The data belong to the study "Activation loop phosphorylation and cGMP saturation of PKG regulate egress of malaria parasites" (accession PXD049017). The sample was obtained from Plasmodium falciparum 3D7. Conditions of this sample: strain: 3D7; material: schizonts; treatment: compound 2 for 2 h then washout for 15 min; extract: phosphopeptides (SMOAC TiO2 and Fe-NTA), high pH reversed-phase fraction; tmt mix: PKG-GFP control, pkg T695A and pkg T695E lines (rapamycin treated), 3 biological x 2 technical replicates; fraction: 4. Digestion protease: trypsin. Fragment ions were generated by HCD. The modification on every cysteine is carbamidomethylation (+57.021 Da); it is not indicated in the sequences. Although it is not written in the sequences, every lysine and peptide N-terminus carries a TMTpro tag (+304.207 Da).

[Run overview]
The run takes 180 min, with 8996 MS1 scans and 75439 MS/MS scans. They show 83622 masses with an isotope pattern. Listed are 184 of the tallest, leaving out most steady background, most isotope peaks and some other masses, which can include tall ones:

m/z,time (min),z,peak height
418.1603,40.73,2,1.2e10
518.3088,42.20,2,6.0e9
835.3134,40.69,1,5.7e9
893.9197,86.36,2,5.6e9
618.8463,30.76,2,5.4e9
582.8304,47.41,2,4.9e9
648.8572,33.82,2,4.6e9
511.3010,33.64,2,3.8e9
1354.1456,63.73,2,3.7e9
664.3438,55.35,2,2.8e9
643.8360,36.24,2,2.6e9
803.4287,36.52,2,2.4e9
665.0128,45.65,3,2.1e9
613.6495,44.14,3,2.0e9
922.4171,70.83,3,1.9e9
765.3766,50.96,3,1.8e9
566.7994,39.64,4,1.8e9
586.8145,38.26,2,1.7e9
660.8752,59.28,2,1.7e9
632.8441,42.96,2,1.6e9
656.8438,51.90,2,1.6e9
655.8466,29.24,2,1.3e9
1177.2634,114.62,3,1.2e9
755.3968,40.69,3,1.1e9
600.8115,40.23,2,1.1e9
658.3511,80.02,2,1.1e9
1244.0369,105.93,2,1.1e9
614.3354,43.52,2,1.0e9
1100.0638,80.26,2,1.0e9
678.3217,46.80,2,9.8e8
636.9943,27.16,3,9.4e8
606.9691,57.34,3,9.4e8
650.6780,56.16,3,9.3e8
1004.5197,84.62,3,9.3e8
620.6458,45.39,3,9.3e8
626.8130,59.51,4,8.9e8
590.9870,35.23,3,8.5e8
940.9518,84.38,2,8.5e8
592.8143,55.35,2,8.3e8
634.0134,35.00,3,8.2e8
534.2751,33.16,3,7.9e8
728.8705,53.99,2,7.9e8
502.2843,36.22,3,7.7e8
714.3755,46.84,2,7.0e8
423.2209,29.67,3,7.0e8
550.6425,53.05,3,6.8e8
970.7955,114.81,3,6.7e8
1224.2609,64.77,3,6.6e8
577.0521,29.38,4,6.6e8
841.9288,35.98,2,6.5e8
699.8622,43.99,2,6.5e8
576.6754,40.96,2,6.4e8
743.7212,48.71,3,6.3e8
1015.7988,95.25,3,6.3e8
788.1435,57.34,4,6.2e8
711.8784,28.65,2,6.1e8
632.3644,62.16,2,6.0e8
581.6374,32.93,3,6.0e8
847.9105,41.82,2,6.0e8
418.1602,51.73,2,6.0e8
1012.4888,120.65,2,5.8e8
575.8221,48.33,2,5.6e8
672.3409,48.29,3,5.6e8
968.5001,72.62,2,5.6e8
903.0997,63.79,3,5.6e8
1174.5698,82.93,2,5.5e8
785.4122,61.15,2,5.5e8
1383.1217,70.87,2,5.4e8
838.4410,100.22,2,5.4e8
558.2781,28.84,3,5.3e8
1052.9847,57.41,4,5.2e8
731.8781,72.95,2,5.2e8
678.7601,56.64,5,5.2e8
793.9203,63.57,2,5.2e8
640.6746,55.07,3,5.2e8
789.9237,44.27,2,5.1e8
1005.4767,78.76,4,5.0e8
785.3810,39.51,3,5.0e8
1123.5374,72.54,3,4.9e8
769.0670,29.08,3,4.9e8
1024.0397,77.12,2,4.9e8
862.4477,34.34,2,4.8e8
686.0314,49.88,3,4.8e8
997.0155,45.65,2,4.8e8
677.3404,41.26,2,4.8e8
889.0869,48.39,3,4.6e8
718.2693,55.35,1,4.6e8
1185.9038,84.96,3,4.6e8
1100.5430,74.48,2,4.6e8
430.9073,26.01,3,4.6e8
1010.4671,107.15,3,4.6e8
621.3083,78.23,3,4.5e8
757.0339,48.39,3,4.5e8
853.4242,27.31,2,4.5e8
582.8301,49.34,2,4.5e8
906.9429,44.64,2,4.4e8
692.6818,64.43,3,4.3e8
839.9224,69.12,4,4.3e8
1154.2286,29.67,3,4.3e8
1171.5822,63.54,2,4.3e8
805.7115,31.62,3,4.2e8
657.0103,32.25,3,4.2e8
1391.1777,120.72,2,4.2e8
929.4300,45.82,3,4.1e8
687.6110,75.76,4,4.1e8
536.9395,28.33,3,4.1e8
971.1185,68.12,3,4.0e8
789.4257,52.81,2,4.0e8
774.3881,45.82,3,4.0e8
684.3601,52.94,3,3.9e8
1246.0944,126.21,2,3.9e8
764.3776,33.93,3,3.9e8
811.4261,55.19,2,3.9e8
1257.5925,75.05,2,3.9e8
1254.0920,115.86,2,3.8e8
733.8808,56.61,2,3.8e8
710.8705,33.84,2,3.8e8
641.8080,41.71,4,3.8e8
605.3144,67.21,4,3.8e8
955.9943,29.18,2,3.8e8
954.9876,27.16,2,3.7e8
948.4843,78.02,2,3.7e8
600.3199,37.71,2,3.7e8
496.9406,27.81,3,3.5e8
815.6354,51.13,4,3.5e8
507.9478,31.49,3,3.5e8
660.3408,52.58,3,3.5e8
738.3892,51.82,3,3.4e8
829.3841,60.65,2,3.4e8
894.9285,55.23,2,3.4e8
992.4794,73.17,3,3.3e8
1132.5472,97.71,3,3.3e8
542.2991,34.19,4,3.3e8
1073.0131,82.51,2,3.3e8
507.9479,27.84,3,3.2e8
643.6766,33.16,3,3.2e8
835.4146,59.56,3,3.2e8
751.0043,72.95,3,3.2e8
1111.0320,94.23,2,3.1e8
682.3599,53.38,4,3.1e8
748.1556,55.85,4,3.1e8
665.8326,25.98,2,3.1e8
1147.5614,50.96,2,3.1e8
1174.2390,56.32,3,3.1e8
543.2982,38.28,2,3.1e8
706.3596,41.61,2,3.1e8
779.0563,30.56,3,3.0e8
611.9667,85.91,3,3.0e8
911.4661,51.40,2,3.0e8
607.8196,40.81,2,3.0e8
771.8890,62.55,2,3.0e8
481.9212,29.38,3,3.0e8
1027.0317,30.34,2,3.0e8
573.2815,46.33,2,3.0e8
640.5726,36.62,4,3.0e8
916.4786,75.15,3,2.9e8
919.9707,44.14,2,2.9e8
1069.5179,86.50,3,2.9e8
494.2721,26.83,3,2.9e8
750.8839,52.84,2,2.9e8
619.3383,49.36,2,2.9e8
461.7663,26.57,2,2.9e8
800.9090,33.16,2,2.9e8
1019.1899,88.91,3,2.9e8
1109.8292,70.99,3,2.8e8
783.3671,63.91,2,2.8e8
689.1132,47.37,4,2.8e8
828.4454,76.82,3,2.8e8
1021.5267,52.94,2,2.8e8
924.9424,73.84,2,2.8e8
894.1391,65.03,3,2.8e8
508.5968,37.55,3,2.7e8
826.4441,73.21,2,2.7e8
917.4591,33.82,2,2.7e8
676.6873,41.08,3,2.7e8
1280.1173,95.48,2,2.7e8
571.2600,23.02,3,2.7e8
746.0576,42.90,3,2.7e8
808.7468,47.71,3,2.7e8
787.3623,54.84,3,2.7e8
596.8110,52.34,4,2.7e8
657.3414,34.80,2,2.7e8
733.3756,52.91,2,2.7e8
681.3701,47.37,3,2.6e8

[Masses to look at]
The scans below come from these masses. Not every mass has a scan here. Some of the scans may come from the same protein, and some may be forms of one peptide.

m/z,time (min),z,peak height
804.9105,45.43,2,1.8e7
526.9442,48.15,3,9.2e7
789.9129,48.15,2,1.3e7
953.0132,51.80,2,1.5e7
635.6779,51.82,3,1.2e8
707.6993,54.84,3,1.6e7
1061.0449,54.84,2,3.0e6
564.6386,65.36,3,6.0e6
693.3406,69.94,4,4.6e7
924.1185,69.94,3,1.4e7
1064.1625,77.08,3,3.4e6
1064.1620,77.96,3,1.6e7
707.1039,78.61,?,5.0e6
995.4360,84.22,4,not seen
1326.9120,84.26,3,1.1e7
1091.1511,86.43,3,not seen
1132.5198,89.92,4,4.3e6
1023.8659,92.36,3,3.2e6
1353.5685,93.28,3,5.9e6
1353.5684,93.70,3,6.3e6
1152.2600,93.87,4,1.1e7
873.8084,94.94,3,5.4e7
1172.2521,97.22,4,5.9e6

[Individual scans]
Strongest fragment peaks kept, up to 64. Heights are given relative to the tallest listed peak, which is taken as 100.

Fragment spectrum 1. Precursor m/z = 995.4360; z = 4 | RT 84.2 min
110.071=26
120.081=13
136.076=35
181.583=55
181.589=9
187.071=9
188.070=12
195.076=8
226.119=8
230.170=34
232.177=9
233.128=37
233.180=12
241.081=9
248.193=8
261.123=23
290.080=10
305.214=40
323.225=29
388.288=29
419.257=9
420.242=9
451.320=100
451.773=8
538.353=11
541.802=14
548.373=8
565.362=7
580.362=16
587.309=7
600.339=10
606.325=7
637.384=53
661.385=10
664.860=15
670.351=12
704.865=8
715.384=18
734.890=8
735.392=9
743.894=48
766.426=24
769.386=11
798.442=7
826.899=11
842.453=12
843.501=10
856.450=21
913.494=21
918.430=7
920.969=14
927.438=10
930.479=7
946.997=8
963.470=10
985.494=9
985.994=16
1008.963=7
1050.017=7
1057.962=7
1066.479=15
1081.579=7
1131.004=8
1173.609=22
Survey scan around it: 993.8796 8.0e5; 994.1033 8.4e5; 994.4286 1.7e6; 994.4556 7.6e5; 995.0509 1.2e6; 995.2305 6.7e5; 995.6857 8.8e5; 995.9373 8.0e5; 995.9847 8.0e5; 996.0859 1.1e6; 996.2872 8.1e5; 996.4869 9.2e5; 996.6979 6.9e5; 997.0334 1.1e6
Candidate: DKDDEQS[+79.9663]EDSNYDECEASPYFEGEK
Certainty: almost certain, 99%
Source protein: EF-hand calcium-binding domain-containing protein, putative (PF3D7_1025000, Q8IJF4)
Matched peaks:
120.08  immonium F
136.08  immonium Y
305.21  whole tag
420.24  b1
451.32  y1
541.80  b4++
580.36  y2
587.31  y7++
606.33  b5++
637.38  y3
670.35  b6++
704.87  b7-H3PO4++
766.43  y4
769.39  b8-H3PO4++
826.90  b9-H3PO4++
913.49  y5
927.44  b11-H3PO4++
1008.96  b12-H3PO4++
1057.96  b12++
1066.48  b13-H3PO4++
1131.00  b14-H3PO4++
1173.61  y7

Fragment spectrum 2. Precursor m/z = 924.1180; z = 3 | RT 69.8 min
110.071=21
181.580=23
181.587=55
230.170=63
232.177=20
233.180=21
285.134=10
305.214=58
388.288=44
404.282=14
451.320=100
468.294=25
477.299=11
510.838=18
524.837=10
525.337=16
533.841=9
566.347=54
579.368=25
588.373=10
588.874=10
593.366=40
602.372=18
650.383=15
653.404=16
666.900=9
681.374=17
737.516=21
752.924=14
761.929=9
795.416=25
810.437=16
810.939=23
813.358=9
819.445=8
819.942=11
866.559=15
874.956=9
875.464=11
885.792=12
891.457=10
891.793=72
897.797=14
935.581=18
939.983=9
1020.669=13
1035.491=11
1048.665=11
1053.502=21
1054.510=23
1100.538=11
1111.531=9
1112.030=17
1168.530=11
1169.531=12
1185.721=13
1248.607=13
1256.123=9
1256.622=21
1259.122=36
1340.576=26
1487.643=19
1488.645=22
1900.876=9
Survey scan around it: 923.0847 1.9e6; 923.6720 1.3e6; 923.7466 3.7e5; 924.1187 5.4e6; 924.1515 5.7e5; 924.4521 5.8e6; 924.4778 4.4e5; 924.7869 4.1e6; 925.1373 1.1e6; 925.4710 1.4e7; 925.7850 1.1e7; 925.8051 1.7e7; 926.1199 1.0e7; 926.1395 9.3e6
Candidate: KES[+79.9663]IHFGDDEENDDK
Certainty: almost certain, 99%
Source protein: EF-hand calcium-binding domain-containing protein, putative (PF3D7_1025000, Q8IJF4)
Matched peaks:
110.07  immonium H
305.21  whole tag
451.32  y1
468.29  b3-H3PO4++
524.84  b4-H3PO4++
566.35  y2
593.37  b5-H3PO4++
666.90  b6-H3PO4++
681.37  y3
737.52  b1
752.92  b8-H3PO4++
795.42  y4
810.44  b9-H3PO4++
810.94  b9-H3PO4++ M+1
866.56  b2
874.96  b10-H3PO4++
875.46  b10-H3PO4++ M+1
891.46  precursor-H3PO4+++
935.58  b3-H3PO4
1035.49  y6-H2O
1048.67  b4-H3PO4
1053.50  y6
1054.51  y6 M+1
1111.53  b14-H3PO4++
1112.03  b14-H3PO4++ M+1
1168.53  y7
1169.53  y7 M+1
1185.72  b5-H3PO4
1340.58  y9
1487.64  y10
1488.65  y10 M+1

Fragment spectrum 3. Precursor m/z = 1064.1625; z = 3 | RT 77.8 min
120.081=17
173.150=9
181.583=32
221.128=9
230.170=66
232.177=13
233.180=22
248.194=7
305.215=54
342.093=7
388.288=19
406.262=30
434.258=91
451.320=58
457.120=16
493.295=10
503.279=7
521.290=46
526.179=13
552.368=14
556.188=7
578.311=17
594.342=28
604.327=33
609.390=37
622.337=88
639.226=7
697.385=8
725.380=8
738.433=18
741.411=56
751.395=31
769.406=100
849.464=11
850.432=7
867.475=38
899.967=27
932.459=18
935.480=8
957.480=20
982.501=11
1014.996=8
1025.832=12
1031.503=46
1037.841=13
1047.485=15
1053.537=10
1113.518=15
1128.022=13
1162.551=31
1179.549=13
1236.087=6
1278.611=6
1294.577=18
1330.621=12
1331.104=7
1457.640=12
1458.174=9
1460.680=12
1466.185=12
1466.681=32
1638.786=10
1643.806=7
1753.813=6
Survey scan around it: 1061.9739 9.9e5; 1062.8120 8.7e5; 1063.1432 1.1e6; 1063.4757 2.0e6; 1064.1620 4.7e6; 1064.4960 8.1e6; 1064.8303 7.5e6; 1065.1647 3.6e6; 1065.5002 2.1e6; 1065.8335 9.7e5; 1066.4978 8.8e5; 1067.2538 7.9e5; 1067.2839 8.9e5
Candidate: ESTFPS[+79.9663]EDDVTFRQNADEEGTK
Certainty: almost certain, 99%
Source protein: EF-hand calcium-binding domain-containing protein, putative (PF3D7_1025000, Q8IJF4)
Matched peaks:
120.08  immonium F
305.22  whole tag
406.26  a1
434.26  b1
451.32  y1
493.30  a2
503.28  b2-H2O
521.29  b2
552.37  y2
594.34  a3
604.33  b3-H2O
609.39  y3
622.34  b3
738.43  y4
741.41  a4
751.40  b4-H2O
769.41  b4
849.46  y5-H2O
850.43  y12++
867.48  y5
899.97  y13++
935.48  b6-H3PO4
957.48  y14++
982.50  y6
1015.00  y15++
1031.50  precursor-H3PO4+++
1053.54  y7
1113.52  b17-H3PO4++
1162.55  y18-H3PO4++
1179.55  b8-H3PO4
1236.09  y19-H3PO4++
1278.61  y9-NH3
1294.58  b9-H3PO4

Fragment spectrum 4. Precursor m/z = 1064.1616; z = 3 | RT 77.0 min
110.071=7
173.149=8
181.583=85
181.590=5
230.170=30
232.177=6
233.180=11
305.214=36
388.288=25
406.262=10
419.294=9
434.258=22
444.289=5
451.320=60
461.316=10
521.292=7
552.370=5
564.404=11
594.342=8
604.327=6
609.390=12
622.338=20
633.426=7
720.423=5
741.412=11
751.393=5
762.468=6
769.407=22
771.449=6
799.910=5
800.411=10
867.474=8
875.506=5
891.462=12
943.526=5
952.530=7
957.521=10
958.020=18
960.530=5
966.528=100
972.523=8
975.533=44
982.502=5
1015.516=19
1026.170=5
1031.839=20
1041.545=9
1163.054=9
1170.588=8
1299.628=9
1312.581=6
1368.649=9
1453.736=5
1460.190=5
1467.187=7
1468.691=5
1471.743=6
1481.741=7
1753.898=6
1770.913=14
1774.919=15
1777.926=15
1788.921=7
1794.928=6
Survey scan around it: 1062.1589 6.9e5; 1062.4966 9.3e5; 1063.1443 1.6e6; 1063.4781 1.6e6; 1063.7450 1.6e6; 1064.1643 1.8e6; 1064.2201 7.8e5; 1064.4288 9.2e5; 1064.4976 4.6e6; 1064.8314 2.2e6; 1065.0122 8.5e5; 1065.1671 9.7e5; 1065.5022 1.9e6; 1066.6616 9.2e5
The same precursor as scan 3. A modification may sit on another residue here, which would move the fragments between the two sites. Shared peaks include scan 3's b2, b3, b4, y1, y2, y3, y5 and y6.
Candidate: ESTFPSEDDVT[+79.9663]FRQNADEEGTK
Certainty: about even, 55%
Other contenders: ESTFPS[+79.9663]EDDVTFRQNADEEGTK [about even, 45%]
Localization is not certain.
Source protein: EF-hand calcium-binding domain-containing protein, putative (PF3D7_1025000, Q8IJF4)
Matched peaks under the best match:
305.21  whole tag
406.26  a1
434.26  b1
451.32  y1
521.29  b2
552.37  y2
594.34  a3
604.33  b3-H2O
609.39  y3
622.34  b3
720.42  y4-H2O
741.41  a4
751.39  b4-H2O
769.41  b4
799.91  y11++
800.41  y11++ M+1
867.47  y5
982.50  y6
1312.58  b9

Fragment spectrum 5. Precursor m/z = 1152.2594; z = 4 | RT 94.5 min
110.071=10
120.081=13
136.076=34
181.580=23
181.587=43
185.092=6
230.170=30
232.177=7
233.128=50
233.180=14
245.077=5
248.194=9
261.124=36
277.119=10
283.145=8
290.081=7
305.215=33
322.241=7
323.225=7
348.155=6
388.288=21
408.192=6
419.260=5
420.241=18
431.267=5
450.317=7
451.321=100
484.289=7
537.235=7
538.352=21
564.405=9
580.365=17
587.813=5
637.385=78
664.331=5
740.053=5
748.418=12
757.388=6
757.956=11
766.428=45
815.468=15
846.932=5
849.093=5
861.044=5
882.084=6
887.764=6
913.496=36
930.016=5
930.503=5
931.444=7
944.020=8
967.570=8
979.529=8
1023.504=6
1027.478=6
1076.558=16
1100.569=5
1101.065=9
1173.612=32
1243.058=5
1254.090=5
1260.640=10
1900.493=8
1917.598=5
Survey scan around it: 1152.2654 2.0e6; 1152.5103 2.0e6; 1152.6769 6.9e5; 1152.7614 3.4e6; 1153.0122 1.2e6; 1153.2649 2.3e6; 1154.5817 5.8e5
Candidate: DKDKDDEQS[+79.9663]EDS[+79.9663]NYDECEASPYFEGEK
Certainty: about even, 40%
Other contenders: DKDKDDEQS[+79.9663]EDSNYDECEAS[+79.9663]PYFEGEK [less likely, 25%]; DKDKDDEQS[+79.9663]EDSNY[+79.9663]DECEASPYFEGEK [less likely, 15%]; DKDKDDEQSEDS[+79.9663]NYDECEAS[+79.9663]PYFEGEK [less likely, 10%]
Localization is not certain.
Source protein: EF-hand calcium-binding domain-containing protein, putative (PF3D7_1025000, Q8IJF4)
Matched peaks under the best match:
120.08  immonium F
136.08  immonium Y
185.09  int. SP
233.13  int. PY-CO
245.08  int. DE
261.12  int. PY
277.12  int. FE
290.08  int. EC
305.22  whole tag
348.16  int. SPY
408.19  int. PYF
420.24  b1
451.32  y1
484.29  b3++
537.24  int. PYFE
580.37  y2
637.39  y3
748.42  y4-H2O
757.96  b5++
766.43  y4
815.47  b6++
913.50  y5
944.02  b8++
967.57  b3
1076.56  y6
1100.57  b11-H3PO4++
1101.07  b11-H3PO4++ M+1
1173.61  y7
1260.64  y8

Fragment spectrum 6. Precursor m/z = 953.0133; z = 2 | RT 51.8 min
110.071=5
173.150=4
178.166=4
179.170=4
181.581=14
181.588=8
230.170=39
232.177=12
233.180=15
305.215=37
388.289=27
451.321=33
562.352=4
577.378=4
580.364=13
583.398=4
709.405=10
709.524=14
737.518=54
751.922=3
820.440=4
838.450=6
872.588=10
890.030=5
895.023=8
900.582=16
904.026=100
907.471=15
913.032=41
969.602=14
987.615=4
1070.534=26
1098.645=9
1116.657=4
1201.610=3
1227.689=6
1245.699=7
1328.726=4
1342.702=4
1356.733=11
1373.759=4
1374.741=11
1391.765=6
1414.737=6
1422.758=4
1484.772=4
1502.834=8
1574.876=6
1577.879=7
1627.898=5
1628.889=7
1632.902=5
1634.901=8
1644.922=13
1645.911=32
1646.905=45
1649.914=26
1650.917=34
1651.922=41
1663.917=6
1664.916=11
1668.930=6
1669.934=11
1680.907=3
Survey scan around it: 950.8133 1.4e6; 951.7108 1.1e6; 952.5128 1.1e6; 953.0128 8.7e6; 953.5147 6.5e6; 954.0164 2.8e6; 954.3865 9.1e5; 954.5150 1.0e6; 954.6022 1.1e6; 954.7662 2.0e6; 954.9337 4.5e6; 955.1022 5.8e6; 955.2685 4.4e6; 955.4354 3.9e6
Candidate: KYS[+79.9663]EEEK
Certainty: almost certain, 99%
Source protein: EF-hand calcium-binding domain-containing protein, putative (PF3D7_1025000, Q8IJF4)
Matched peaks:
305.22  whole tag
451.32  y1
562.35  y2-H2O
580.36  y2
709.41  y3
709.52  a1
737.52  b1
820.44  y4-H2O
838.45  y4
872.59  a2
900.58  b2
904.03  precursor-H3PO4++
907.47  y5-H3PO4
969.60  b3-H3PO4
1070.53  y6-H3PO4
1098.65  b4-H3PO4
1227.69  b5-H3PO4
1356.73  b6-H3PO4

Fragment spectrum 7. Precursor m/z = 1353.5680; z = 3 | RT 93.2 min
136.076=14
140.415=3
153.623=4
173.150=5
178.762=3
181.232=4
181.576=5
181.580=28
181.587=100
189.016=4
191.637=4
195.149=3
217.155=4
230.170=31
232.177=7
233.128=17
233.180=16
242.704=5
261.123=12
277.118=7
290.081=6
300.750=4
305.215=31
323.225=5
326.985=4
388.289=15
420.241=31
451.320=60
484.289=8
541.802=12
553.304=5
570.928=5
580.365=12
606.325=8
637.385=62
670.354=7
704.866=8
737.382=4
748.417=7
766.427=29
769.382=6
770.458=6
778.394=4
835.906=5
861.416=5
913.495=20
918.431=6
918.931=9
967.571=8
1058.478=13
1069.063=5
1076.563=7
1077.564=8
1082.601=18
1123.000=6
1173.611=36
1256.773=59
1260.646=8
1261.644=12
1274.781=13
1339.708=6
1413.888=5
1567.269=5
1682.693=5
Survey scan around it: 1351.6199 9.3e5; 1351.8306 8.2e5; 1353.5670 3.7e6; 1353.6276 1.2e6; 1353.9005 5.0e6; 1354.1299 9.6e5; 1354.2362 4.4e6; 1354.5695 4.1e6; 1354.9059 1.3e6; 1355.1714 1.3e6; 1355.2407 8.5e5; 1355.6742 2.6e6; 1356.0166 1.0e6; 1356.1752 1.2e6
Candidate: DKDDEQS[+79.9663]EDS[+79.9663]NYDECEASPYFEGEK
Certainty: less likely, 30%
Other contenders: DKDDEQSEDS[+79.9663]NY[+79.9663]DECEASPYFEGEK [less likely, 25%]; DKDDEQS[+79.9663]EDSNY[+79.9663]DECEASPYFEGEK [less likely, 15%]; DKDDEQSEDS[+79.9663]NYDECEAS[+79.9663]PYFEGEK [less likely, 15%]
Localization is not certain.
Source protein: EF-hand calcium-binding domain-containing protein, putative (PF3D7_1025000, Q8IJF4)
Matched peaks under the best match:
136.08  immonium Y
233.13  int. PY-CO
261.12  int. PY
277.12  int. FE
290.08  int. EC
305.22  whole tag
420.24  b1
451.32  y1
484.29  b3++
541.80  b4++
580.37  y2
606.33  b5++
637.39  y3
670.35  b6++
704.87  b7-H3PO4++
748.42  y4-H2O
766.43  y4
769.38  b8-H3PO4++
913.50  y5
967.57  b3
1076.56  y6
1077.56  y6 M+1
1082.60  b4
1173.61  y7
1260.65  y8
1261.64  y8 M+1
1339.71  b6

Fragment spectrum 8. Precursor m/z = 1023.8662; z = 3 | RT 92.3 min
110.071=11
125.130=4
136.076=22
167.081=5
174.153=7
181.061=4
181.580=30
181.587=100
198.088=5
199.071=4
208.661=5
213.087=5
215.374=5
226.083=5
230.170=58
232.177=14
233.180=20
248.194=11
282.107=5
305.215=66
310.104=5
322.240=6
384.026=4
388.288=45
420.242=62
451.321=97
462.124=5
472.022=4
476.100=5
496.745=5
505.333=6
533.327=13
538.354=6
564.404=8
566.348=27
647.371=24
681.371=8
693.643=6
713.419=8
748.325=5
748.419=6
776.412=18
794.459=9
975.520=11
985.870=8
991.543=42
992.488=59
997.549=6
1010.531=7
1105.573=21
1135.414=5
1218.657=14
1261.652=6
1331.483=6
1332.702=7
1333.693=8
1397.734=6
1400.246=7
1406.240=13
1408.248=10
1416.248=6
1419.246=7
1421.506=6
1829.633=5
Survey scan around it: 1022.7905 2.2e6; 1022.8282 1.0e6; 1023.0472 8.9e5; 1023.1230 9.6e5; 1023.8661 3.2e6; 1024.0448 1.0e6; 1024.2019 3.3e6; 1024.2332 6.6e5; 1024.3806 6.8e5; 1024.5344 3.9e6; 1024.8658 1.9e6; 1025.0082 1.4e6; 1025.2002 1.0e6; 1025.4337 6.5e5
Candidate: DINETDIINT[+79.9663]NKSEIDDK
Certainty: highly likely, 85%
Other contenders: DINETDIINTNKS[+79.9663]EIDDK [less likely, 15%]
Localization is not certain.
Source protein: RED-like protein, putative (PF3D7_1306800, Q8IEP7)
Matched peaks under the best match:
305.22  whole tag
420.24  b1
451.32  y1
505.33  a2
533.33  b2
566.35  y2
647.37  b3
681.37  y3
748.42  a4
776.41  b4
794.46  y4
992.49  b6
1010.53  y6
1105.57  b7
1218.66  b8
1332.70  b9

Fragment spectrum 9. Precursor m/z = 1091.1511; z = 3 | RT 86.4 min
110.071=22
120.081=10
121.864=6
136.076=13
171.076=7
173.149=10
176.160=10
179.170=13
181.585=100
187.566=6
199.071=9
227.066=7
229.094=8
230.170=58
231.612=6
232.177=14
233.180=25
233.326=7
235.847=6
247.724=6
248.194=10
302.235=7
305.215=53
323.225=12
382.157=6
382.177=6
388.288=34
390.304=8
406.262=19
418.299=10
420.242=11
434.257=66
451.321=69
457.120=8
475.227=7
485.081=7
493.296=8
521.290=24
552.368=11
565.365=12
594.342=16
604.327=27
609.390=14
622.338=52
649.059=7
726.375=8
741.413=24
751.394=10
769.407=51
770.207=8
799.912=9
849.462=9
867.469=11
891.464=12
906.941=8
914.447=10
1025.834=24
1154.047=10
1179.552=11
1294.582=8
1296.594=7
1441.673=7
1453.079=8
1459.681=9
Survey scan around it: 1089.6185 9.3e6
Candidate: ESTFPS[+79.9663]EDDVT[+79.9663]FRQNADEEGTK isolated at M+1
Certainty: almost certain, 98%
Source protein: EF-hand calcium-binding domain-containing protein, putative (PF3D7_1025000, Q8IJF4)
Matched peaks:
120.08  immonium F
305.22  whole tag
406.26  a1
434.26  b1
451.32  y1
493.30  a2
521.29  b2
552.37  y2
594.34  a3
604.33  b3-H2O
609.39  y3
622.34  b3
726.38  y10++
741.41  a4
751.39  b4-H2O
769.41  b4
799.91  y11++
849.46  y5-H2O
867.47  y5
1179.55  b8-H3PO4
1294.58  b9-H3PO4

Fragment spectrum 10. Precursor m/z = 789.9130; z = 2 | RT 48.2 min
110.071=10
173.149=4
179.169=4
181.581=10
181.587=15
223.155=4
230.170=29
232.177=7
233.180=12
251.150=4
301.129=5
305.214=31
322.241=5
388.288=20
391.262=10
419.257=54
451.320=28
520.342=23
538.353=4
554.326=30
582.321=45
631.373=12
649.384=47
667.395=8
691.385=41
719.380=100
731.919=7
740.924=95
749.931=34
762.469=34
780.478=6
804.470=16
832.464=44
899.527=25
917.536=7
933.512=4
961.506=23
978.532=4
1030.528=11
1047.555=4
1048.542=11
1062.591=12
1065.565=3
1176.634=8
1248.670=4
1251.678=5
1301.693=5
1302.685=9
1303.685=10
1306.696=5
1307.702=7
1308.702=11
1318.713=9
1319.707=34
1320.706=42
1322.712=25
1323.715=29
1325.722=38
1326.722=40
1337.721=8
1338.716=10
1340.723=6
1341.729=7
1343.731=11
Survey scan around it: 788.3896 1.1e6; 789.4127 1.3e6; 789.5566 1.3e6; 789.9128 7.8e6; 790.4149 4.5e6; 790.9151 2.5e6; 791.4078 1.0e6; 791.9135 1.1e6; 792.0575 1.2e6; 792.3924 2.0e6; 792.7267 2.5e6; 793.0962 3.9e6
Candidate: NYHIES[+79.9663]K
Certainty: almost certain, 99%
Source protein: EF-hand calcium-binding domain-containing protein, putative (PF3D7_1025000, Q8IJF4)
Matched peaks:
110.07  immonium H
223.16  int. HI-CO
251.15  int. HI
301.13  int. YH
305.21  whole tag
391.26  a1
419.26  b1
451.32  y1
520.34  y2-H3PO4
554.33  a2
582.32  b2
649.38  y3-H3PO4
691.39  a3
719.38  b3
740.92  precursor-H3PO4++
762.47  y4-H3PO4
804.47  a4
832.46  b4
899.53  y5-H3PO4
933.51  a5
961.51  b5
1030.53  b6-H3PO4
1062.59  y6-H3PO4

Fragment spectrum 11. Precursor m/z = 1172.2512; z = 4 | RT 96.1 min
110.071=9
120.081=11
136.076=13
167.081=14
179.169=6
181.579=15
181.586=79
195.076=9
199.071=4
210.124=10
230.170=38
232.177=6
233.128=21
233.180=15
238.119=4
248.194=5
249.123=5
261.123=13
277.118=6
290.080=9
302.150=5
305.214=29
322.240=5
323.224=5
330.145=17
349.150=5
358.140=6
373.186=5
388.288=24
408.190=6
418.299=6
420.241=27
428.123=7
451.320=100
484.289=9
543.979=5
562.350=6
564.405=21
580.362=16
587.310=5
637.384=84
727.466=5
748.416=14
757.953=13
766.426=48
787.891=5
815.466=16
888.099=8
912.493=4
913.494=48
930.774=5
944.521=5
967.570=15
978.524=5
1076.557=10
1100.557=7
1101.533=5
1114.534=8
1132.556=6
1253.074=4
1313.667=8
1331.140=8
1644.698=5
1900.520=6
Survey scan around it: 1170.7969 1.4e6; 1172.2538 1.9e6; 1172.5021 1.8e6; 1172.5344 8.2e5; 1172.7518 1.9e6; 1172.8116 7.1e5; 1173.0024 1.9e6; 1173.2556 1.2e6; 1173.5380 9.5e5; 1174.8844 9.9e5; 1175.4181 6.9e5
Relative to scan 1, this peptide measures about 707.26 Da heavier. Recurring here: scan 1's b1, y1, y2, y3, y4, y5 and y7++.
Candidate: DKDKDDEQS[+79.9663]EDS[+79.9663]NYDECEAS[+79.9663]PYFEGEK
Certainty: more likely than not, 65%
Other contenders: DKDKDDEQS[+79.9663]EDSNY[+79.9663]DECEAS[+79.9663]PYFEGEK [less likely, 30%]
Localization is not certain.
Source protein: EF-hand calcium-binding domain-containing protein, putative (PF3D7_1025000, Q8IJF4)
Matched peaks under the best match:
120.08  immonium F
136.08  immonium Y
233.13  int. PY-CO
249.12  int. FE-CO
261.12  int. PY
277.12  int. FE
290.08  int. EC
305.21  whole tag
408.19  int. PYF
420.24  b1
428.12  int. S[+79.9663]PY
451.32  y1
484.29  b3++
543.98  b6+++
562.35  y2-H2O
580.36  y2
587.31  y7++
637.38  y3
748.42  y4-H2O
757.95  b5++
766.43  y4
815.47  b6++
913.49  y5
967.57  b3
978.52  b9-H3PO4++
1076.56  y6
1100.56  b11-H3PO4++
1313.67  y9-H3PO4

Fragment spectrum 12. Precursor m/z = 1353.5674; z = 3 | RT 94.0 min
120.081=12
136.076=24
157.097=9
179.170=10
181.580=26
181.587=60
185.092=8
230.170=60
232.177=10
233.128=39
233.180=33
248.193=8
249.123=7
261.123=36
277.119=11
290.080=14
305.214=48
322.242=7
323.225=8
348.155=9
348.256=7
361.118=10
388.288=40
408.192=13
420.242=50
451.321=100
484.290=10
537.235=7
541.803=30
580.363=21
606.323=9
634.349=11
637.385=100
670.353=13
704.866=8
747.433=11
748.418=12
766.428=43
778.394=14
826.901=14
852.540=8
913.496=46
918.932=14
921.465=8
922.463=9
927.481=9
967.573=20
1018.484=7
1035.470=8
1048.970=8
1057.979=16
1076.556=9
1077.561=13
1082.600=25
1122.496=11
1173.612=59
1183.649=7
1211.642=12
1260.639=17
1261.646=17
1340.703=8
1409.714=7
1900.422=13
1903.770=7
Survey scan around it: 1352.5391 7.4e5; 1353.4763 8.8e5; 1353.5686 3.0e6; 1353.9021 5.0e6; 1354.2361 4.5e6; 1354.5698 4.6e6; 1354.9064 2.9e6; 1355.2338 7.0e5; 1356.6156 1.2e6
Against scan 1, this peptide measures about 79.97 Da heavier. Recurring here: scan 1's b5++, b6++, y1, y2, y3, y4, y5 and y7.
Candidate: DKDDEQS[+79.9663]EDS[+79.9663]NYDECEASPYFEGEK
Certainty: about even, 55%
Other contenders: DKDDEQS[+79.9663]EDSNY[+79.9663]DECEASPYFEGEK [less likely, 25%]; DKDDEQS[+79.9663]EDSNYDECEAS[+79.9663]PYFEGEK [less likely, 15%]
Localization is not certain.
Source protein: EF-hand calcium-binding domain-containing protein, putative (PF3D7_1025000, Q8IJF4)
Matched peaks under the best match:
120.08  immonium F
136.08  immonium Y
157.10  int. SP-CO
185.09  int. SP
233.13  int. PY-CO
249.12  int. FE-CO
261.12  int. PY
277.12  int. FE
290.08  int. EC
305.21  whole tag
348.16  int. SPY
361.12  int. CEA
408.19  int. PYF
420.24  b1
451.32  y1
484.29  b3++
537.24  int. PYFE
541.80  b4++
580.36  y2
606.32  b5++
637.39  y3
670.35  b6++
704.87  b7-H3PO4++
748.42  y4-H2O
766.43  y4
826.90  b9-H3PO4++
852.54  b2
913.50  y5
967.57  b3
1076.56  y6
1082.60  b4
1173.61  y7
1183.65  a5
1211.64  b5
1260.64  y8
1261.65  y8 M+1

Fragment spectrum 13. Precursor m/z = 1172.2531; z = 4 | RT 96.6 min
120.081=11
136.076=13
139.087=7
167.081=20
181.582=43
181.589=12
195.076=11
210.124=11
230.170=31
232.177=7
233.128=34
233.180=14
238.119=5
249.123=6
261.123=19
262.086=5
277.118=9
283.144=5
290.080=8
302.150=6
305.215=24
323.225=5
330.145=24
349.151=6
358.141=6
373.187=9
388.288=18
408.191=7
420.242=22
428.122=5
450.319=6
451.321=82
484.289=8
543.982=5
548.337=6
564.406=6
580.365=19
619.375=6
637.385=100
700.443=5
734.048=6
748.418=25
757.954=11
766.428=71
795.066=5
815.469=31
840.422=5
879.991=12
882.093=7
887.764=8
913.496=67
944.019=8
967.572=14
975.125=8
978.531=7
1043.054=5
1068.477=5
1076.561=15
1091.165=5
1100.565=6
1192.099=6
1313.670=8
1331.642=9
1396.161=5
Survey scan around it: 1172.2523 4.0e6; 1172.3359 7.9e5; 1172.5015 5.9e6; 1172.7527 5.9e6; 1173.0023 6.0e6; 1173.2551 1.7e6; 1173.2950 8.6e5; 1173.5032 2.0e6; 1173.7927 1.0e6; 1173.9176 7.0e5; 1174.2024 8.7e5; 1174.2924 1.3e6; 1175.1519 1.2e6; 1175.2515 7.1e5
Against scan 1, this peptide measures about 707.27 Da heavier. Shared peaks include that scan's b1, y1, y2, y3, y4 and y5.
Candidate: DKDKDDEQS[+79.9663]EDS[+79.9663]NYDECEAS[+79.9663]PYFEGEK
Certainty: more likely than not, 65%
Other contenders: DKDKDDEQS[+79.9663]EDSNY[+79.9663]DECEAS[+79.9663]PYFEGEK [less likely, 30%]
Localization is not certain.
Source protein: EF-hand calcium-binding domain-containing protein, putative (PF3D7_1025000, Q8IJF4)
Matched peaks under the best match:
120.08  immonium F
136.08  immonium Y
233.13  int. PY-CO
249.12  int. FE-CO
261.12  int. PY
262.09  int. EC-CO
277.12  int. FE
290.08  int. EC
305.22  whole tag
408.19  int. PYF
420.24  b1
428.12  int. S[+79.9663]PY
451.32  y1
484.29  b3++
543.98  b6+++
548.34  int. KD
580.37  y2
619.38  y3-H2O
637.39  y3
700.44  b4++
748.42  y4-H2O
757.95  b5++
766.43  y4
815.47  b6++
879.99  b7++
913.50  y5
944.02  b8++
967.57  b3
978.53  b9-H3PO4++
1043.05  b10-H3PO4++
1076.56  y6
1100.57  b11-H3PO4++
1313.67  y9-H3PO4

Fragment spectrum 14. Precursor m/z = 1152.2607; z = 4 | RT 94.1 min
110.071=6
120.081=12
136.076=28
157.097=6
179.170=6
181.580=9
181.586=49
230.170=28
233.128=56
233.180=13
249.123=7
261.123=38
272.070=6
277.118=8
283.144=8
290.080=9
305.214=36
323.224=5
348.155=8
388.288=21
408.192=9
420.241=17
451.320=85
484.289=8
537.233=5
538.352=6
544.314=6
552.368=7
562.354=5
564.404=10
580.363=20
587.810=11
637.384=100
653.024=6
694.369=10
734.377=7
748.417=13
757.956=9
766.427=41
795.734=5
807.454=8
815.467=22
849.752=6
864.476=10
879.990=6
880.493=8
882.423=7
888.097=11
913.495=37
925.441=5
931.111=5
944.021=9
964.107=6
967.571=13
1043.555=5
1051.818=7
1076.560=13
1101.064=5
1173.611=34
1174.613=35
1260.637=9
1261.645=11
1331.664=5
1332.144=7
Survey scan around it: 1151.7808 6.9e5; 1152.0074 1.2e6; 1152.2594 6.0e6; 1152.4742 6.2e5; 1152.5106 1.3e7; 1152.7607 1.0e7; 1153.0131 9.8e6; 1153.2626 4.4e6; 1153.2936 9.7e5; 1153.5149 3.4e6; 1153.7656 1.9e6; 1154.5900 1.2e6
Candidate: DKDKDDEQS[+79.9663]EDS[+79.9663]NYDECEASPYFEGEK
Certainty: less likely, 35%
Other contenders: DKDKDDEQSEDS[+79.9663]NYDECEAS[+79.9663]PYFEGEK [less likely, 15%]; DKDKDDEQS[+79.9663]EDSNYDECEAS[+79.9663]PYFEGEK [less likely, 15%]; DKDKDDEQSEDS[+79.9663]NY[+79.9663]DECEASPYFEGEK [less likely, 10%]
Localization is not certain.
Source protein: EF-hand calcium-binding domain-containing protein, putative (PF3D7_1025000, Q8IJF4), if the peptide is right
Matched peaks under the best match:
120.08  immonium F
136.08  immonium Y
233.13  int. PY-CO
249.12  int. FE-CO
261.12  int. PY
272.07  int. EC-H2O
277.12  int. FE
290.08  int. EC
305.21  whole tag
348.16  int. SPY
408.19  int. PYF
420.24  b1
451.32  y1
484.29  b3++
537.23  int. PYFE
562.35  y2-H2O
580.36  y2
637.38  y3
748.42  y4-H2O
757.96  b5++
766.43  y4
815.47  b6++
879.99  b7++
880.49  b7++ M+1
913.50  y5
944.02  b8++
967.57  b3
1076.56  y6
1173.61  y7
1174.61  y7 M+1
1260.64  y8
1261.65  y8 M+1

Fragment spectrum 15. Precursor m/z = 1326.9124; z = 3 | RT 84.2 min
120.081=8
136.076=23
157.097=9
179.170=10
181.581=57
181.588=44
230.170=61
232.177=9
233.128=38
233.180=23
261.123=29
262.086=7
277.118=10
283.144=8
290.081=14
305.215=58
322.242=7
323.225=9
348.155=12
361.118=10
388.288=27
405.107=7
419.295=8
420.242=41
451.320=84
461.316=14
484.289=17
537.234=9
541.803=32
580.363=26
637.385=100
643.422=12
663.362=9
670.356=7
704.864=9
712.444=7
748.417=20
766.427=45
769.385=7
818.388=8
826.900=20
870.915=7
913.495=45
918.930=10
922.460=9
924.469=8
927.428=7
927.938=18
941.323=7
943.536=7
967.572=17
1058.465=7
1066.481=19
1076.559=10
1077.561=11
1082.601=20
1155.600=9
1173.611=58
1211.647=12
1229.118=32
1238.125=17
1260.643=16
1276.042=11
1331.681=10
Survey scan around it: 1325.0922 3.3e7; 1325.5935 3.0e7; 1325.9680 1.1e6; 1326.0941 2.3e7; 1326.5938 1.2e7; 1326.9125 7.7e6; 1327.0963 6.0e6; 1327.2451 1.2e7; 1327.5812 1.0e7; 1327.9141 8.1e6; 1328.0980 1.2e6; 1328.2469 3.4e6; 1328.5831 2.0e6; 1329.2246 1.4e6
Same neutral mass as scan 1, at another charge and at about the same time. The peaks in common include that scan's b4++, b6++, y1, y2, y3, y4, y5 and y7.
Candidate: DKDDEQS[+79.9663]EDSNYDECEASPYFEGEK
Certainty: almost certain, 99%
Source protein: EF-hand calcium-binding domain-containing protein, putative (PF3D7_1025000, Q8IJF4)
Matched peaks:
120.08  immonium F
136.08  immonium Y
233.13  int. PY-CO
261.12  int. PY
262.09  int. EC-CO
277.12  int. FE
290.08  int. EC
305.22  whole tag
348.16  int. SPY
361.12  int. CEA
405.11  int. DEC
420.24  b1
451.32  y1
484.29  b3++
537.23  int. PYFE
541.80  b4++
580.36  y2
637.39  y3
663.36  int. KDD
670.36  b6++
704.86  b7-H3PO4++
748.42  y4-H2O
766.43  y4
769.39  b8-H3PO4++
826.90  b9-H3PO4++
913.50  y5
927.43  b11-H3PO4++
967.57  b3
1066.48  b13-H3PO4++
1076.56  y6
1077.56  y6 M+1
1082.60  b4
1155.60  y7-H2O
1173.61  y7
1211.65  b5
1260.64  y8
1331.68  y9

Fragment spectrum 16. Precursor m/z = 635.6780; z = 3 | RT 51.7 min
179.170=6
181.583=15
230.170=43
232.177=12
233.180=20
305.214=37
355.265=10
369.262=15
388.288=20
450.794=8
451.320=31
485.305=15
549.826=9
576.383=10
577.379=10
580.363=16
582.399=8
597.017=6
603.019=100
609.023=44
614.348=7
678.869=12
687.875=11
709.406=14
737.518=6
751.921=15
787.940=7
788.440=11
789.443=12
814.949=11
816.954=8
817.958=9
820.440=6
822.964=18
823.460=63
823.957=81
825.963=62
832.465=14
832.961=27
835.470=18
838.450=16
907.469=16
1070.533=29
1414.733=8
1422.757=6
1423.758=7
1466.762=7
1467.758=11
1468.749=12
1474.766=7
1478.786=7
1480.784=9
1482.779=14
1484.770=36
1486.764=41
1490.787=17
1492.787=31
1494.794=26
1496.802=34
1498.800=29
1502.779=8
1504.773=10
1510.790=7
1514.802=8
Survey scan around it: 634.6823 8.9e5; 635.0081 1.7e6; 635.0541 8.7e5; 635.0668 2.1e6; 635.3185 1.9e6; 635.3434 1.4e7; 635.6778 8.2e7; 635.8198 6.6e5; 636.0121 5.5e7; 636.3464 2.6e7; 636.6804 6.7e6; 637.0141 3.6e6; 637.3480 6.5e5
The same neutral mass as scan 6, at another charge and at about the same time. The peaks in common include that scan's b1, y1, y2, y3 and y4.
Candidate: KYS[+79.9663]EEEK
Certainty: almost certain, 99%
Source protein: EF-hand calcium-binding domain-containing protein, putative (PF3D7_1025000, Q8IJF4)
Matched peaks:
305.21  whole tag
369.26  b1++
450.79  b2++
451.32  y1
485.31  b3-H3PO4++
549.83  b4-H3PO4++
580.36  y2
603.02  precursor-H3PO4+++
614.35  b5-H3PO4++
678.87  b6-H3PO4++
709.41  y3
737.52  b1
820.44  y4-H2O
838.45  y4
907.47  y5-H3PO4
1070.53  y6-H3PO4

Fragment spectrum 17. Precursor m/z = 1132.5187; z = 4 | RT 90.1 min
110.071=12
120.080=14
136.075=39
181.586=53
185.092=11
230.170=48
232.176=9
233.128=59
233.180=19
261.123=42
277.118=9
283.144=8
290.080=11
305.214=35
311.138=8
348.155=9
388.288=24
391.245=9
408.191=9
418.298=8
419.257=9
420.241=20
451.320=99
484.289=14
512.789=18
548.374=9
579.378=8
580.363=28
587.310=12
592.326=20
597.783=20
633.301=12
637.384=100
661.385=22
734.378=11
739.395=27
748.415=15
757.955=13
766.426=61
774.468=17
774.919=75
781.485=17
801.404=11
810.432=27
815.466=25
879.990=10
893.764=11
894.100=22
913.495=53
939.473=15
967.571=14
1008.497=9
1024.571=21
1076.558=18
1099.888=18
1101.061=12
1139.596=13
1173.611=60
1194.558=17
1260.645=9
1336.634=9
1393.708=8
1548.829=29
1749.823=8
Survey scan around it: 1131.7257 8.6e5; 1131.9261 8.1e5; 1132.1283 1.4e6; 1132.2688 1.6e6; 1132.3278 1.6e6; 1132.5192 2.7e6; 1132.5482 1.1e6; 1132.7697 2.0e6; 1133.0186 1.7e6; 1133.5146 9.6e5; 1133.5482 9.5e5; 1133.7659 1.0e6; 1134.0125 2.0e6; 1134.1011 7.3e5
Candidate: DKDKDDEQS[+79.9663]EDSNYDECEASPYFEGEK isolated at M+1
Certainty: about even, 45%
Other contenders: DKDKDDEQSEDS[+79.9663]NYDECEASPYFEGEK isolated at M+1 [less likely, 35%]; DKDKDDEQSEDSNYDECEAS[+79.9663]PYFEGEK isolated at M+1 [less likely, 10%]
Localization is not certain.
Source protein: EF-hand calcium-binding domain-containing protein, putative (PF3D7_1025000, Q8IJF4)
Matched peaks under the best match:
120.08  immonium F
136.08  immonium Y
185.09  int. SP
233.13  int. PY-CO
261.12  int. PY
277.12  int. FE
283.14  int. YF-CO
290.08  int. EC
305.21  whole tag
311.14  int. YF
348.16  int. SPY
408.19  int. PYF
420.24  b1
451.32  y1
484.29  b3++
580.36  y2
587.31  y7++
637.38  y3
748.42  y4-H2O
757.96  b5++
766.43  y4
815.47  b6++
879.99  b7++
913.50  y5
967.57  b3
1076.56  y6
1173.61  y7
1260.65  y8

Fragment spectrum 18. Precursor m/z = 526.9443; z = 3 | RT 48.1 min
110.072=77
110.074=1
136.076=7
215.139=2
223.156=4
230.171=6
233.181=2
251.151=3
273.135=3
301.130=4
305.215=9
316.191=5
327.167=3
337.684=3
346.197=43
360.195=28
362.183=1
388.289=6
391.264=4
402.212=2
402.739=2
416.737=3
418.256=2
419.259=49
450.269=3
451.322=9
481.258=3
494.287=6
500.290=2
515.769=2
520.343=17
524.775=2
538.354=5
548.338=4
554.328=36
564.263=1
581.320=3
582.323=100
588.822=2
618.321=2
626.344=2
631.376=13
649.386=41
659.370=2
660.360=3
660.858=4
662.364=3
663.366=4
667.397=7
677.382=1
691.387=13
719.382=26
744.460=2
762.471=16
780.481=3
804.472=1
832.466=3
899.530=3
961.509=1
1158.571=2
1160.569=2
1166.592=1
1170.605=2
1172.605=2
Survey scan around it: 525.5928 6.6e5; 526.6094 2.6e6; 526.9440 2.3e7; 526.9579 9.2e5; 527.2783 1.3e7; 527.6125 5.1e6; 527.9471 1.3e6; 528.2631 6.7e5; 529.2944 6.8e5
Same neutral mass as scan 10, in a different charge state and at about the same time. Recurring here: that scan's b1, b2, b3, b4, b5 and y1.
Candidate: NYHIES[+79.9663]K
Certainty: almost certain, 99%
Source protein: EF-hand calcium-binding domain-containing protein, putative (PF3D7_1025000, Q8IJF4)
Matched peaks:
110.07  immonium H
136.08  immonium Y
223.16  int. HI-CO
251.15  int. HI
273.14  int. YH-CO
301.13  int. YH
305.22  whole tag
360.20  b3++
391.26  a1
416.74  b4++
419.26  b1
450.27  y5-H3PO4++
451.32  y1
481.26  b5++
494.29  precursor-H3PO4+++
515.77  b6-H3PO4++
520.34  y2-H3PO4
554.33  a2
582.32  b2
618.32  y2
649.39  y3-H3PO4
691.39  a3
719.38  b3
762.47  y4-H3PO4
804.47  a4
832.47  b4
899.53  y5-H3PO4
961.51  b5
1160.57  y6

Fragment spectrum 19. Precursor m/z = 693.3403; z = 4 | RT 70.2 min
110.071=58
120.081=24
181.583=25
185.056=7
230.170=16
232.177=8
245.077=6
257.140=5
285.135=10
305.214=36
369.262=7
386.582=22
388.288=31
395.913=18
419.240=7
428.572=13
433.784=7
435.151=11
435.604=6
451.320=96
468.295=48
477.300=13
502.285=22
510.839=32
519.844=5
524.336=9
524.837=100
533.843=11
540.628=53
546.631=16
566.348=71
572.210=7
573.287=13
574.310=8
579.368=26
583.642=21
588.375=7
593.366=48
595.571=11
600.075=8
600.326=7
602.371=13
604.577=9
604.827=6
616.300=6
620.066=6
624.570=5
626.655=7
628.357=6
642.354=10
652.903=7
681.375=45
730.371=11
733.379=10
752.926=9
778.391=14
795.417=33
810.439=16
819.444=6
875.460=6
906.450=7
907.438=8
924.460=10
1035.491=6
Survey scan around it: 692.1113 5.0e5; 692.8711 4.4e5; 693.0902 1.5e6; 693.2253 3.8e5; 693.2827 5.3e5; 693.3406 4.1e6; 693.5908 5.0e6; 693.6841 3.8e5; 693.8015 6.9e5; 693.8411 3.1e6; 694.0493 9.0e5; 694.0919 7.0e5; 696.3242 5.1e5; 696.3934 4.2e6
Same neutral mass as scan 2, in a different charge state and at about the same time. Shared peaks include scan 2's y1, y2, y3 and y4.
Candidate: KES[+79.9663]IHFGDDEENDDK
Certainty: almost certain, 99%
Source protein: EF-hand calcium-binding domain-containing protein, putative (PF3D7_1025000, Q8IJF4)
Matched peaks:
110.07  immonium H
120.08  immonium F
245.08  int. DE
257.14  int. HF-CO
285.14  int. HF
305.21  whole tag
369.26  b1++
428.57  b5+++
433.78  b2++
435.15  int. FGDD
451.32  y1
468.30  b3-H3PO4++
524.84  b4-H3PO4++
566.35  y2
573.29  b9+++
593.37  b5-H3PO4++
616.30  b10+++
642.35  b5++
681.38  y3
752.93  b8-H3PO4++
778.39  y4-NH3
795.42  y4
810.44  b9-H3PO4++
906.45  y5-H2O
907.44  y5-NH3
924.46  y5
1035.49  y6-H2O

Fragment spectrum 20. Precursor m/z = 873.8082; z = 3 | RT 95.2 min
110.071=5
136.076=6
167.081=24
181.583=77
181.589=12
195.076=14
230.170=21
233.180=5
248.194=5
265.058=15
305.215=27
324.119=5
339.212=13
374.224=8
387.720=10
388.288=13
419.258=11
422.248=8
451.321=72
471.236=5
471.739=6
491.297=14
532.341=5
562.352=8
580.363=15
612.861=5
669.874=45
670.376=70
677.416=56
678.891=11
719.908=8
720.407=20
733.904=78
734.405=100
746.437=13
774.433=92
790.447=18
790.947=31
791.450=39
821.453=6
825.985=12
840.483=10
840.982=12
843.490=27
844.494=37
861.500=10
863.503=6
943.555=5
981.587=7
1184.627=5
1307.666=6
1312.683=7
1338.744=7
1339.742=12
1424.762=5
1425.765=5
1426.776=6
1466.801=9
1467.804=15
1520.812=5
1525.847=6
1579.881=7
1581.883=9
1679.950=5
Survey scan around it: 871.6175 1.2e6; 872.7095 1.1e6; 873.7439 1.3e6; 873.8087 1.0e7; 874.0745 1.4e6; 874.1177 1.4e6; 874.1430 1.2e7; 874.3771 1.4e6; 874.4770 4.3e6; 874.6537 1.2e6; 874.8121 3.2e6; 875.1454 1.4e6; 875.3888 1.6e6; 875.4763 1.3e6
Candidate: KEDLEDQIVPS[+79.9663]PEK
Certainty: almost certain, 99%
Source protein: Kinetochore protein NUF2, putative (PF3D7_0316500, O77390)
Matched peaks:
305.22  whole tag
339.21  y3++
422.25  y5-H3PO4++
451.32  y1
471.24  y5++
491.30  b3++
562.35  y2-H2O
580.36  y2
669.87  b6++
670.38  b6++ M+1
677.42  y3
733.90  b7++
734.41  b7++ M+1
746.44  y4-H3PO4
790.45  b8++
790.95  b8++ M+1
791.45  b8++ M+2
843.49  y5-H3PO4
981.59  b3
1338.74  b6
1466.80  b7
1467.80  b7 M+1
1579.88  b8

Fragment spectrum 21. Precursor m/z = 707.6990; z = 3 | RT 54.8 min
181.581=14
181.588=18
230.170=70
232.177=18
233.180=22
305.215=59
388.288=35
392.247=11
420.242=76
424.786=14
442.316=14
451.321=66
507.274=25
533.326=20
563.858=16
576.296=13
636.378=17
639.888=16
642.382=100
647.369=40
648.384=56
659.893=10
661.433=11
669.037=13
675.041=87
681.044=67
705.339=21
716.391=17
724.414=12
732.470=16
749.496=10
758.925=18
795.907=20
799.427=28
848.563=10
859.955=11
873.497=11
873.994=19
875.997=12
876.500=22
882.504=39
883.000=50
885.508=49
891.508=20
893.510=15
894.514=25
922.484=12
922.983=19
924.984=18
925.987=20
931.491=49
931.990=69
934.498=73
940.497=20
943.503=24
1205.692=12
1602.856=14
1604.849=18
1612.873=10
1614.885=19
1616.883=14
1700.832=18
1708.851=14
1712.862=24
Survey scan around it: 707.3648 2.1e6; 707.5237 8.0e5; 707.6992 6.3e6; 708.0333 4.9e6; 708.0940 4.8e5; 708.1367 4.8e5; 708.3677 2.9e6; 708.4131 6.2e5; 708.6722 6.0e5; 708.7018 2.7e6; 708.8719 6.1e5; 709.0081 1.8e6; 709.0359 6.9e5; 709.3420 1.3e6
Candidate: DLNS[+79.9663]T[+79.9663]NEKK
Certainty: almost certain, 99%
Source protein: EF-hand calcium-binding domain-containing protein, putative (PF3D7_1025000, Q8IJF4)
Matched peaks:
305.22  whole tag
392.25  a1
420.24  b1
442.32  y2++
451.32  y1
533.33  b2
563.86  y4++
647.37  b3
675.04  precursor-H3PO4+++
716.39  b4-H3PO4

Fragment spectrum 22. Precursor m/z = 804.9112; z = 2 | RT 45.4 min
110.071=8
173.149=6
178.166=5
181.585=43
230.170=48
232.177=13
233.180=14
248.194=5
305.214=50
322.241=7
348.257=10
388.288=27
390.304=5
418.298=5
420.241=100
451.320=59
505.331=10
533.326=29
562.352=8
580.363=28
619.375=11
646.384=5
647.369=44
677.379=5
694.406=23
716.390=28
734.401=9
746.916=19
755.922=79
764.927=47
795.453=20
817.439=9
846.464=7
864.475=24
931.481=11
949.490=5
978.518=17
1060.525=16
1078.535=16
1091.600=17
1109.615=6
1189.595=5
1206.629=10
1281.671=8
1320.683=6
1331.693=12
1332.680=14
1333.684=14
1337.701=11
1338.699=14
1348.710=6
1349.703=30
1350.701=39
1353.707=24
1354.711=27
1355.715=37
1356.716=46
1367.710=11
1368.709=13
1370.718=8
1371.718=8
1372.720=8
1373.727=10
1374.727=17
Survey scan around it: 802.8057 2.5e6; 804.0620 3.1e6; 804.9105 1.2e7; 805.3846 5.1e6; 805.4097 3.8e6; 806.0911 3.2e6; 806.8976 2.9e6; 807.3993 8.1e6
Compared with scan 21, the neutral mass is about 512.27 Da lighter. Shared peaks include scan 21's b1, b2, b3 and y1.
Candidate: DLNS[+79.9663]TNEK
Certainty: more likely than not, 70%
Other contenders: DLNST[+79.9663]NEK [less likely, 30%]
Localization is not certain.
Source protein: EF-hand calcium-binding domain-containing protein, putative (PF3D7_1025000, Q8IJF4)
Matched peaks under the best match:
305.21  whole tag
420.24  b1
451.32  y1
505.33  a2
533.33  b2
562.35  y2-H2O
580.36  y2
619.38  a3
647.37  b3
677.38  y3-NH3
694.41  y3
716.39  b4-H3PO4
755.92  precursor-H3PO4++
795.45  y4
817.44  b5-H3PO4
864.48  y5-H3PO4
931.48  b6-H3PO4
978.52  y6-H3PO4
1060.53  b7-H3PO4
1091.60  y7-H3PO4

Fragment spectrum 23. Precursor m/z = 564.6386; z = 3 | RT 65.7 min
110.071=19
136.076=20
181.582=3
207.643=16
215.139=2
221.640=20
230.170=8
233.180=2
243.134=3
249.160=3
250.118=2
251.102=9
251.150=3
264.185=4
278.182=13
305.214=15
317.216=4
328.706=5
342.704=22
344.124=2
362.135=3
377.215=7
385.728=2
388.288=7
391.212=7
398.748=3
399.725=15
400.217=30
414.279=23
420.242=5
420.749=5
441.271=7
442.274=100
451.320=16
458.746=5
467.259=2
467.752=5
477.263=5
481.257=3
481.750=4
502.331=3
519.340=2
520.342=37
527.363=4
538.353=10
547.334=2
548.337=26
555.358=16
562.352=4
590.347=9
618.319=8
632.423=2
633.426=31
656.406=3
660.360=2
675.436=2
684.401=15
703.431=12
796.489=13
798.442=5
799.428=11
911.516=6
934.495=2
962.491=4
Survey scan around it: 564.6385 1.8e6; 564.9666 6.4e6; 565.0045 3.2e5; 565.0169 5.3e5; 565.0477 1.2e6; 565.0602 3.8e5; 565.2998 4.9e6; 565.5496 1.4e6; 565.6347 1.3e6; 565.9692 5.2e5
Candidate: HLENYIS[+79.9663]K
Certainty: almost certain, 99%
Source protein: EF-hand calcium-binding domain-containing protein, putative (PF3D7_1025000, Q8IJF4)
Matched peaks:
110.07  immonium H
136.08  immonium Y
215.14  int. LE-CO
221.64  b1++
243.13  int. LE
278.18  b2++
305.21  whole tag
317.22  y3-H3PO4++
342.70  b3++
391.21  b4-NH3++
398.75  y4-H3PO4++
399.73  b4++
414.28  a1
442.27  b1
451.32  y1
481.26  b5++
520.34  y2-H3PO4
527.36  a2
555.36  b2
618.32  y2
633.43  y3-H3PO4
656.41  a3
684.40  b3
796.49  y4-H3PO4
798.44  b4

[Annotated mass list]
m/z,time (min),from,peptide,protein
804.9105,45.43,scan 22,DLNS[+79.9663]TNEK (site uncertain),"EF-hand calcium-binding domain-containing protein, putative (Q8IJF4)"
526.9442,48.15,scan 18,NYHIES[+79.9663]K,"EF-hand calcium-binding domain-containing protein, putative (Q8IJF4)"
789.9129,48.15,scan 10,NYHIES[+79.9663]K,"EF-hand calcium-binding domain-containing protein, putative (Q8IJF4)"
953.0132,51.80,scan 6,KYS[+79.9663]EEEK,"EF-hand calcium-binding domain-containing protein, putative (Q8IJF4)"
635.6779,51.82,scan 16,KYS[+79.9663]EEEK,"EF-hand calcium-binding domain-containing protein, putative (Q8IJF4)"
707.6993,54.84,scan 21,DLNS[+79.9663]T[+79.9663]NEKK,"EF-hand calcium-binding domain-containing protein, putative (Q8IJF4)"
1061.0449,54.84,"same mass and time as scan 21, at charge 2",DLNS[+79.9663]T[+79.9663]NEKK,"EF-hand calcium-binding domain-containing protein, putative (Q8IJF4)"
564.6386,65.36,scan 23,HLENYIS[+79.9663]K,"EF-hand calcium-binding domain-containing protein, putative (Q8IJF4)"
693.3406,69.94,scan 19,KES[+79.9663]IHFGDDEENDDK,"EF-hand calcium-binding domain-containing protein, putative (Q8IJF4)"
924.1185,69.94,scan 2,KES[+79.9663]IHFGDDEENDDK,"EF-hand calcium-binding domain-containing protein, putative (Q8IJF4)"
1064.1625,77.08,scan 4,ESTFPSEDDVT[+79.9663]FRQNADEEGTK (site uncertain),"EF-hand calcium-binding domain-containing protein, putative (Q8IJF4)"
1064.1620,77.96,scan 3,ESTFPS[+79.9663]EDDVTFRQNADEEGTK,"EF-hand calcium-binding domain-containing protein, putative (Q8IJF4)"
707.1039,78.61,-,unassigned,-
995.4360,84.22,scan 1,DKDDEQS[+79.9663]EDSNYDECEASPYFEGEK,"EF-hand calcium-binding domain-containing protein, putative (Q8IJF4)"
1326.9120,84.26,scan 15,DKDDEQS[+79.9663]EDSNYDECEASPYFEGEK,"EF-hand calcium-binding domain-containing protein, putative (Q8IJF4)"
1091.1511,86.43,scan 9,ESTFPS[+79.9663]EDDVT[+79.9663]FRQNADEEGTK isolated at M+1,"EF-hand calcium-binding domain-containing protein, putative (Q8IJF4)"
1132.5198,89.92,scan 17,DKDKDDEQS[+79.9663]EDSNYDECEASPYFEGEK isolated at M+1 (site uncertain),"EF-hand calcium-binding domain-containing protein, putative (Q8IJF4)"
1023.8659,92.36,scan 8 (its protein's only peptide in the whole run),DINETDIINT[+79.9663]NKSEIDDK (site uncertain),"RED-like protein, putative (Q8IEP7) (rests on one peptide)"
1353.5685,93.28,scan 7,DKDDEQS[+79.9663]EDS[+79.9663]NYDECEASPYFEGEK (site uncertain),"EF-hand calcium-binding domain-containing protein, putative (Q8IJF4)"
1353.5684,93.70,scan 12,DKDDEQS[+79.9663]EDS[+79.9663]NYDECEASPYFEGEK (site uncertain),"EF-hand calcium-binding domain-containing protein, putative (Q8IJF4)"
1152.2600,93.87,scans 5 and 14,DKDKDDEQS[+79.9663]EDS[+79.9663]NYDECEASPYFEGEK (site uncertain),"EF-hand calcium-binding domain-containing protein, putative (Q8IJF4)"
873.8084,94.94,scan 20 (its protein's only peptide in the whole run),KEDLEDQIVPS[+79.9663]PEK,"Kinetochore protein NUF2, putative (O77390) (rests on one peptide)"
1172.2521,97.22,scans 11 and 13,DKDKDDEQS[+79.9663]EDS[+79.9663]NYDECEAS[+79.9663]PYFEGEK (site uncertain),"EF-hand calcium-binding domain-containing protein, putative (Q8IJF4)"

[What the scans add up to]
- Scans 1, 2, 3, 4, 5, 6, 7, 9, 10, 11, 12, 13, 15, 16, 17, 18, 19, 21, 22 and 23: 9 peptides of EF-hand calcium-binding domain-containing protein, putative (PF3D7_1025000, Q8IJF4). These scans cover residues 247-268, 328-342, 410-418, 464-490, 602-608, 623-629 and 962-969 of its 980 residues. Scan 14 may belong here too.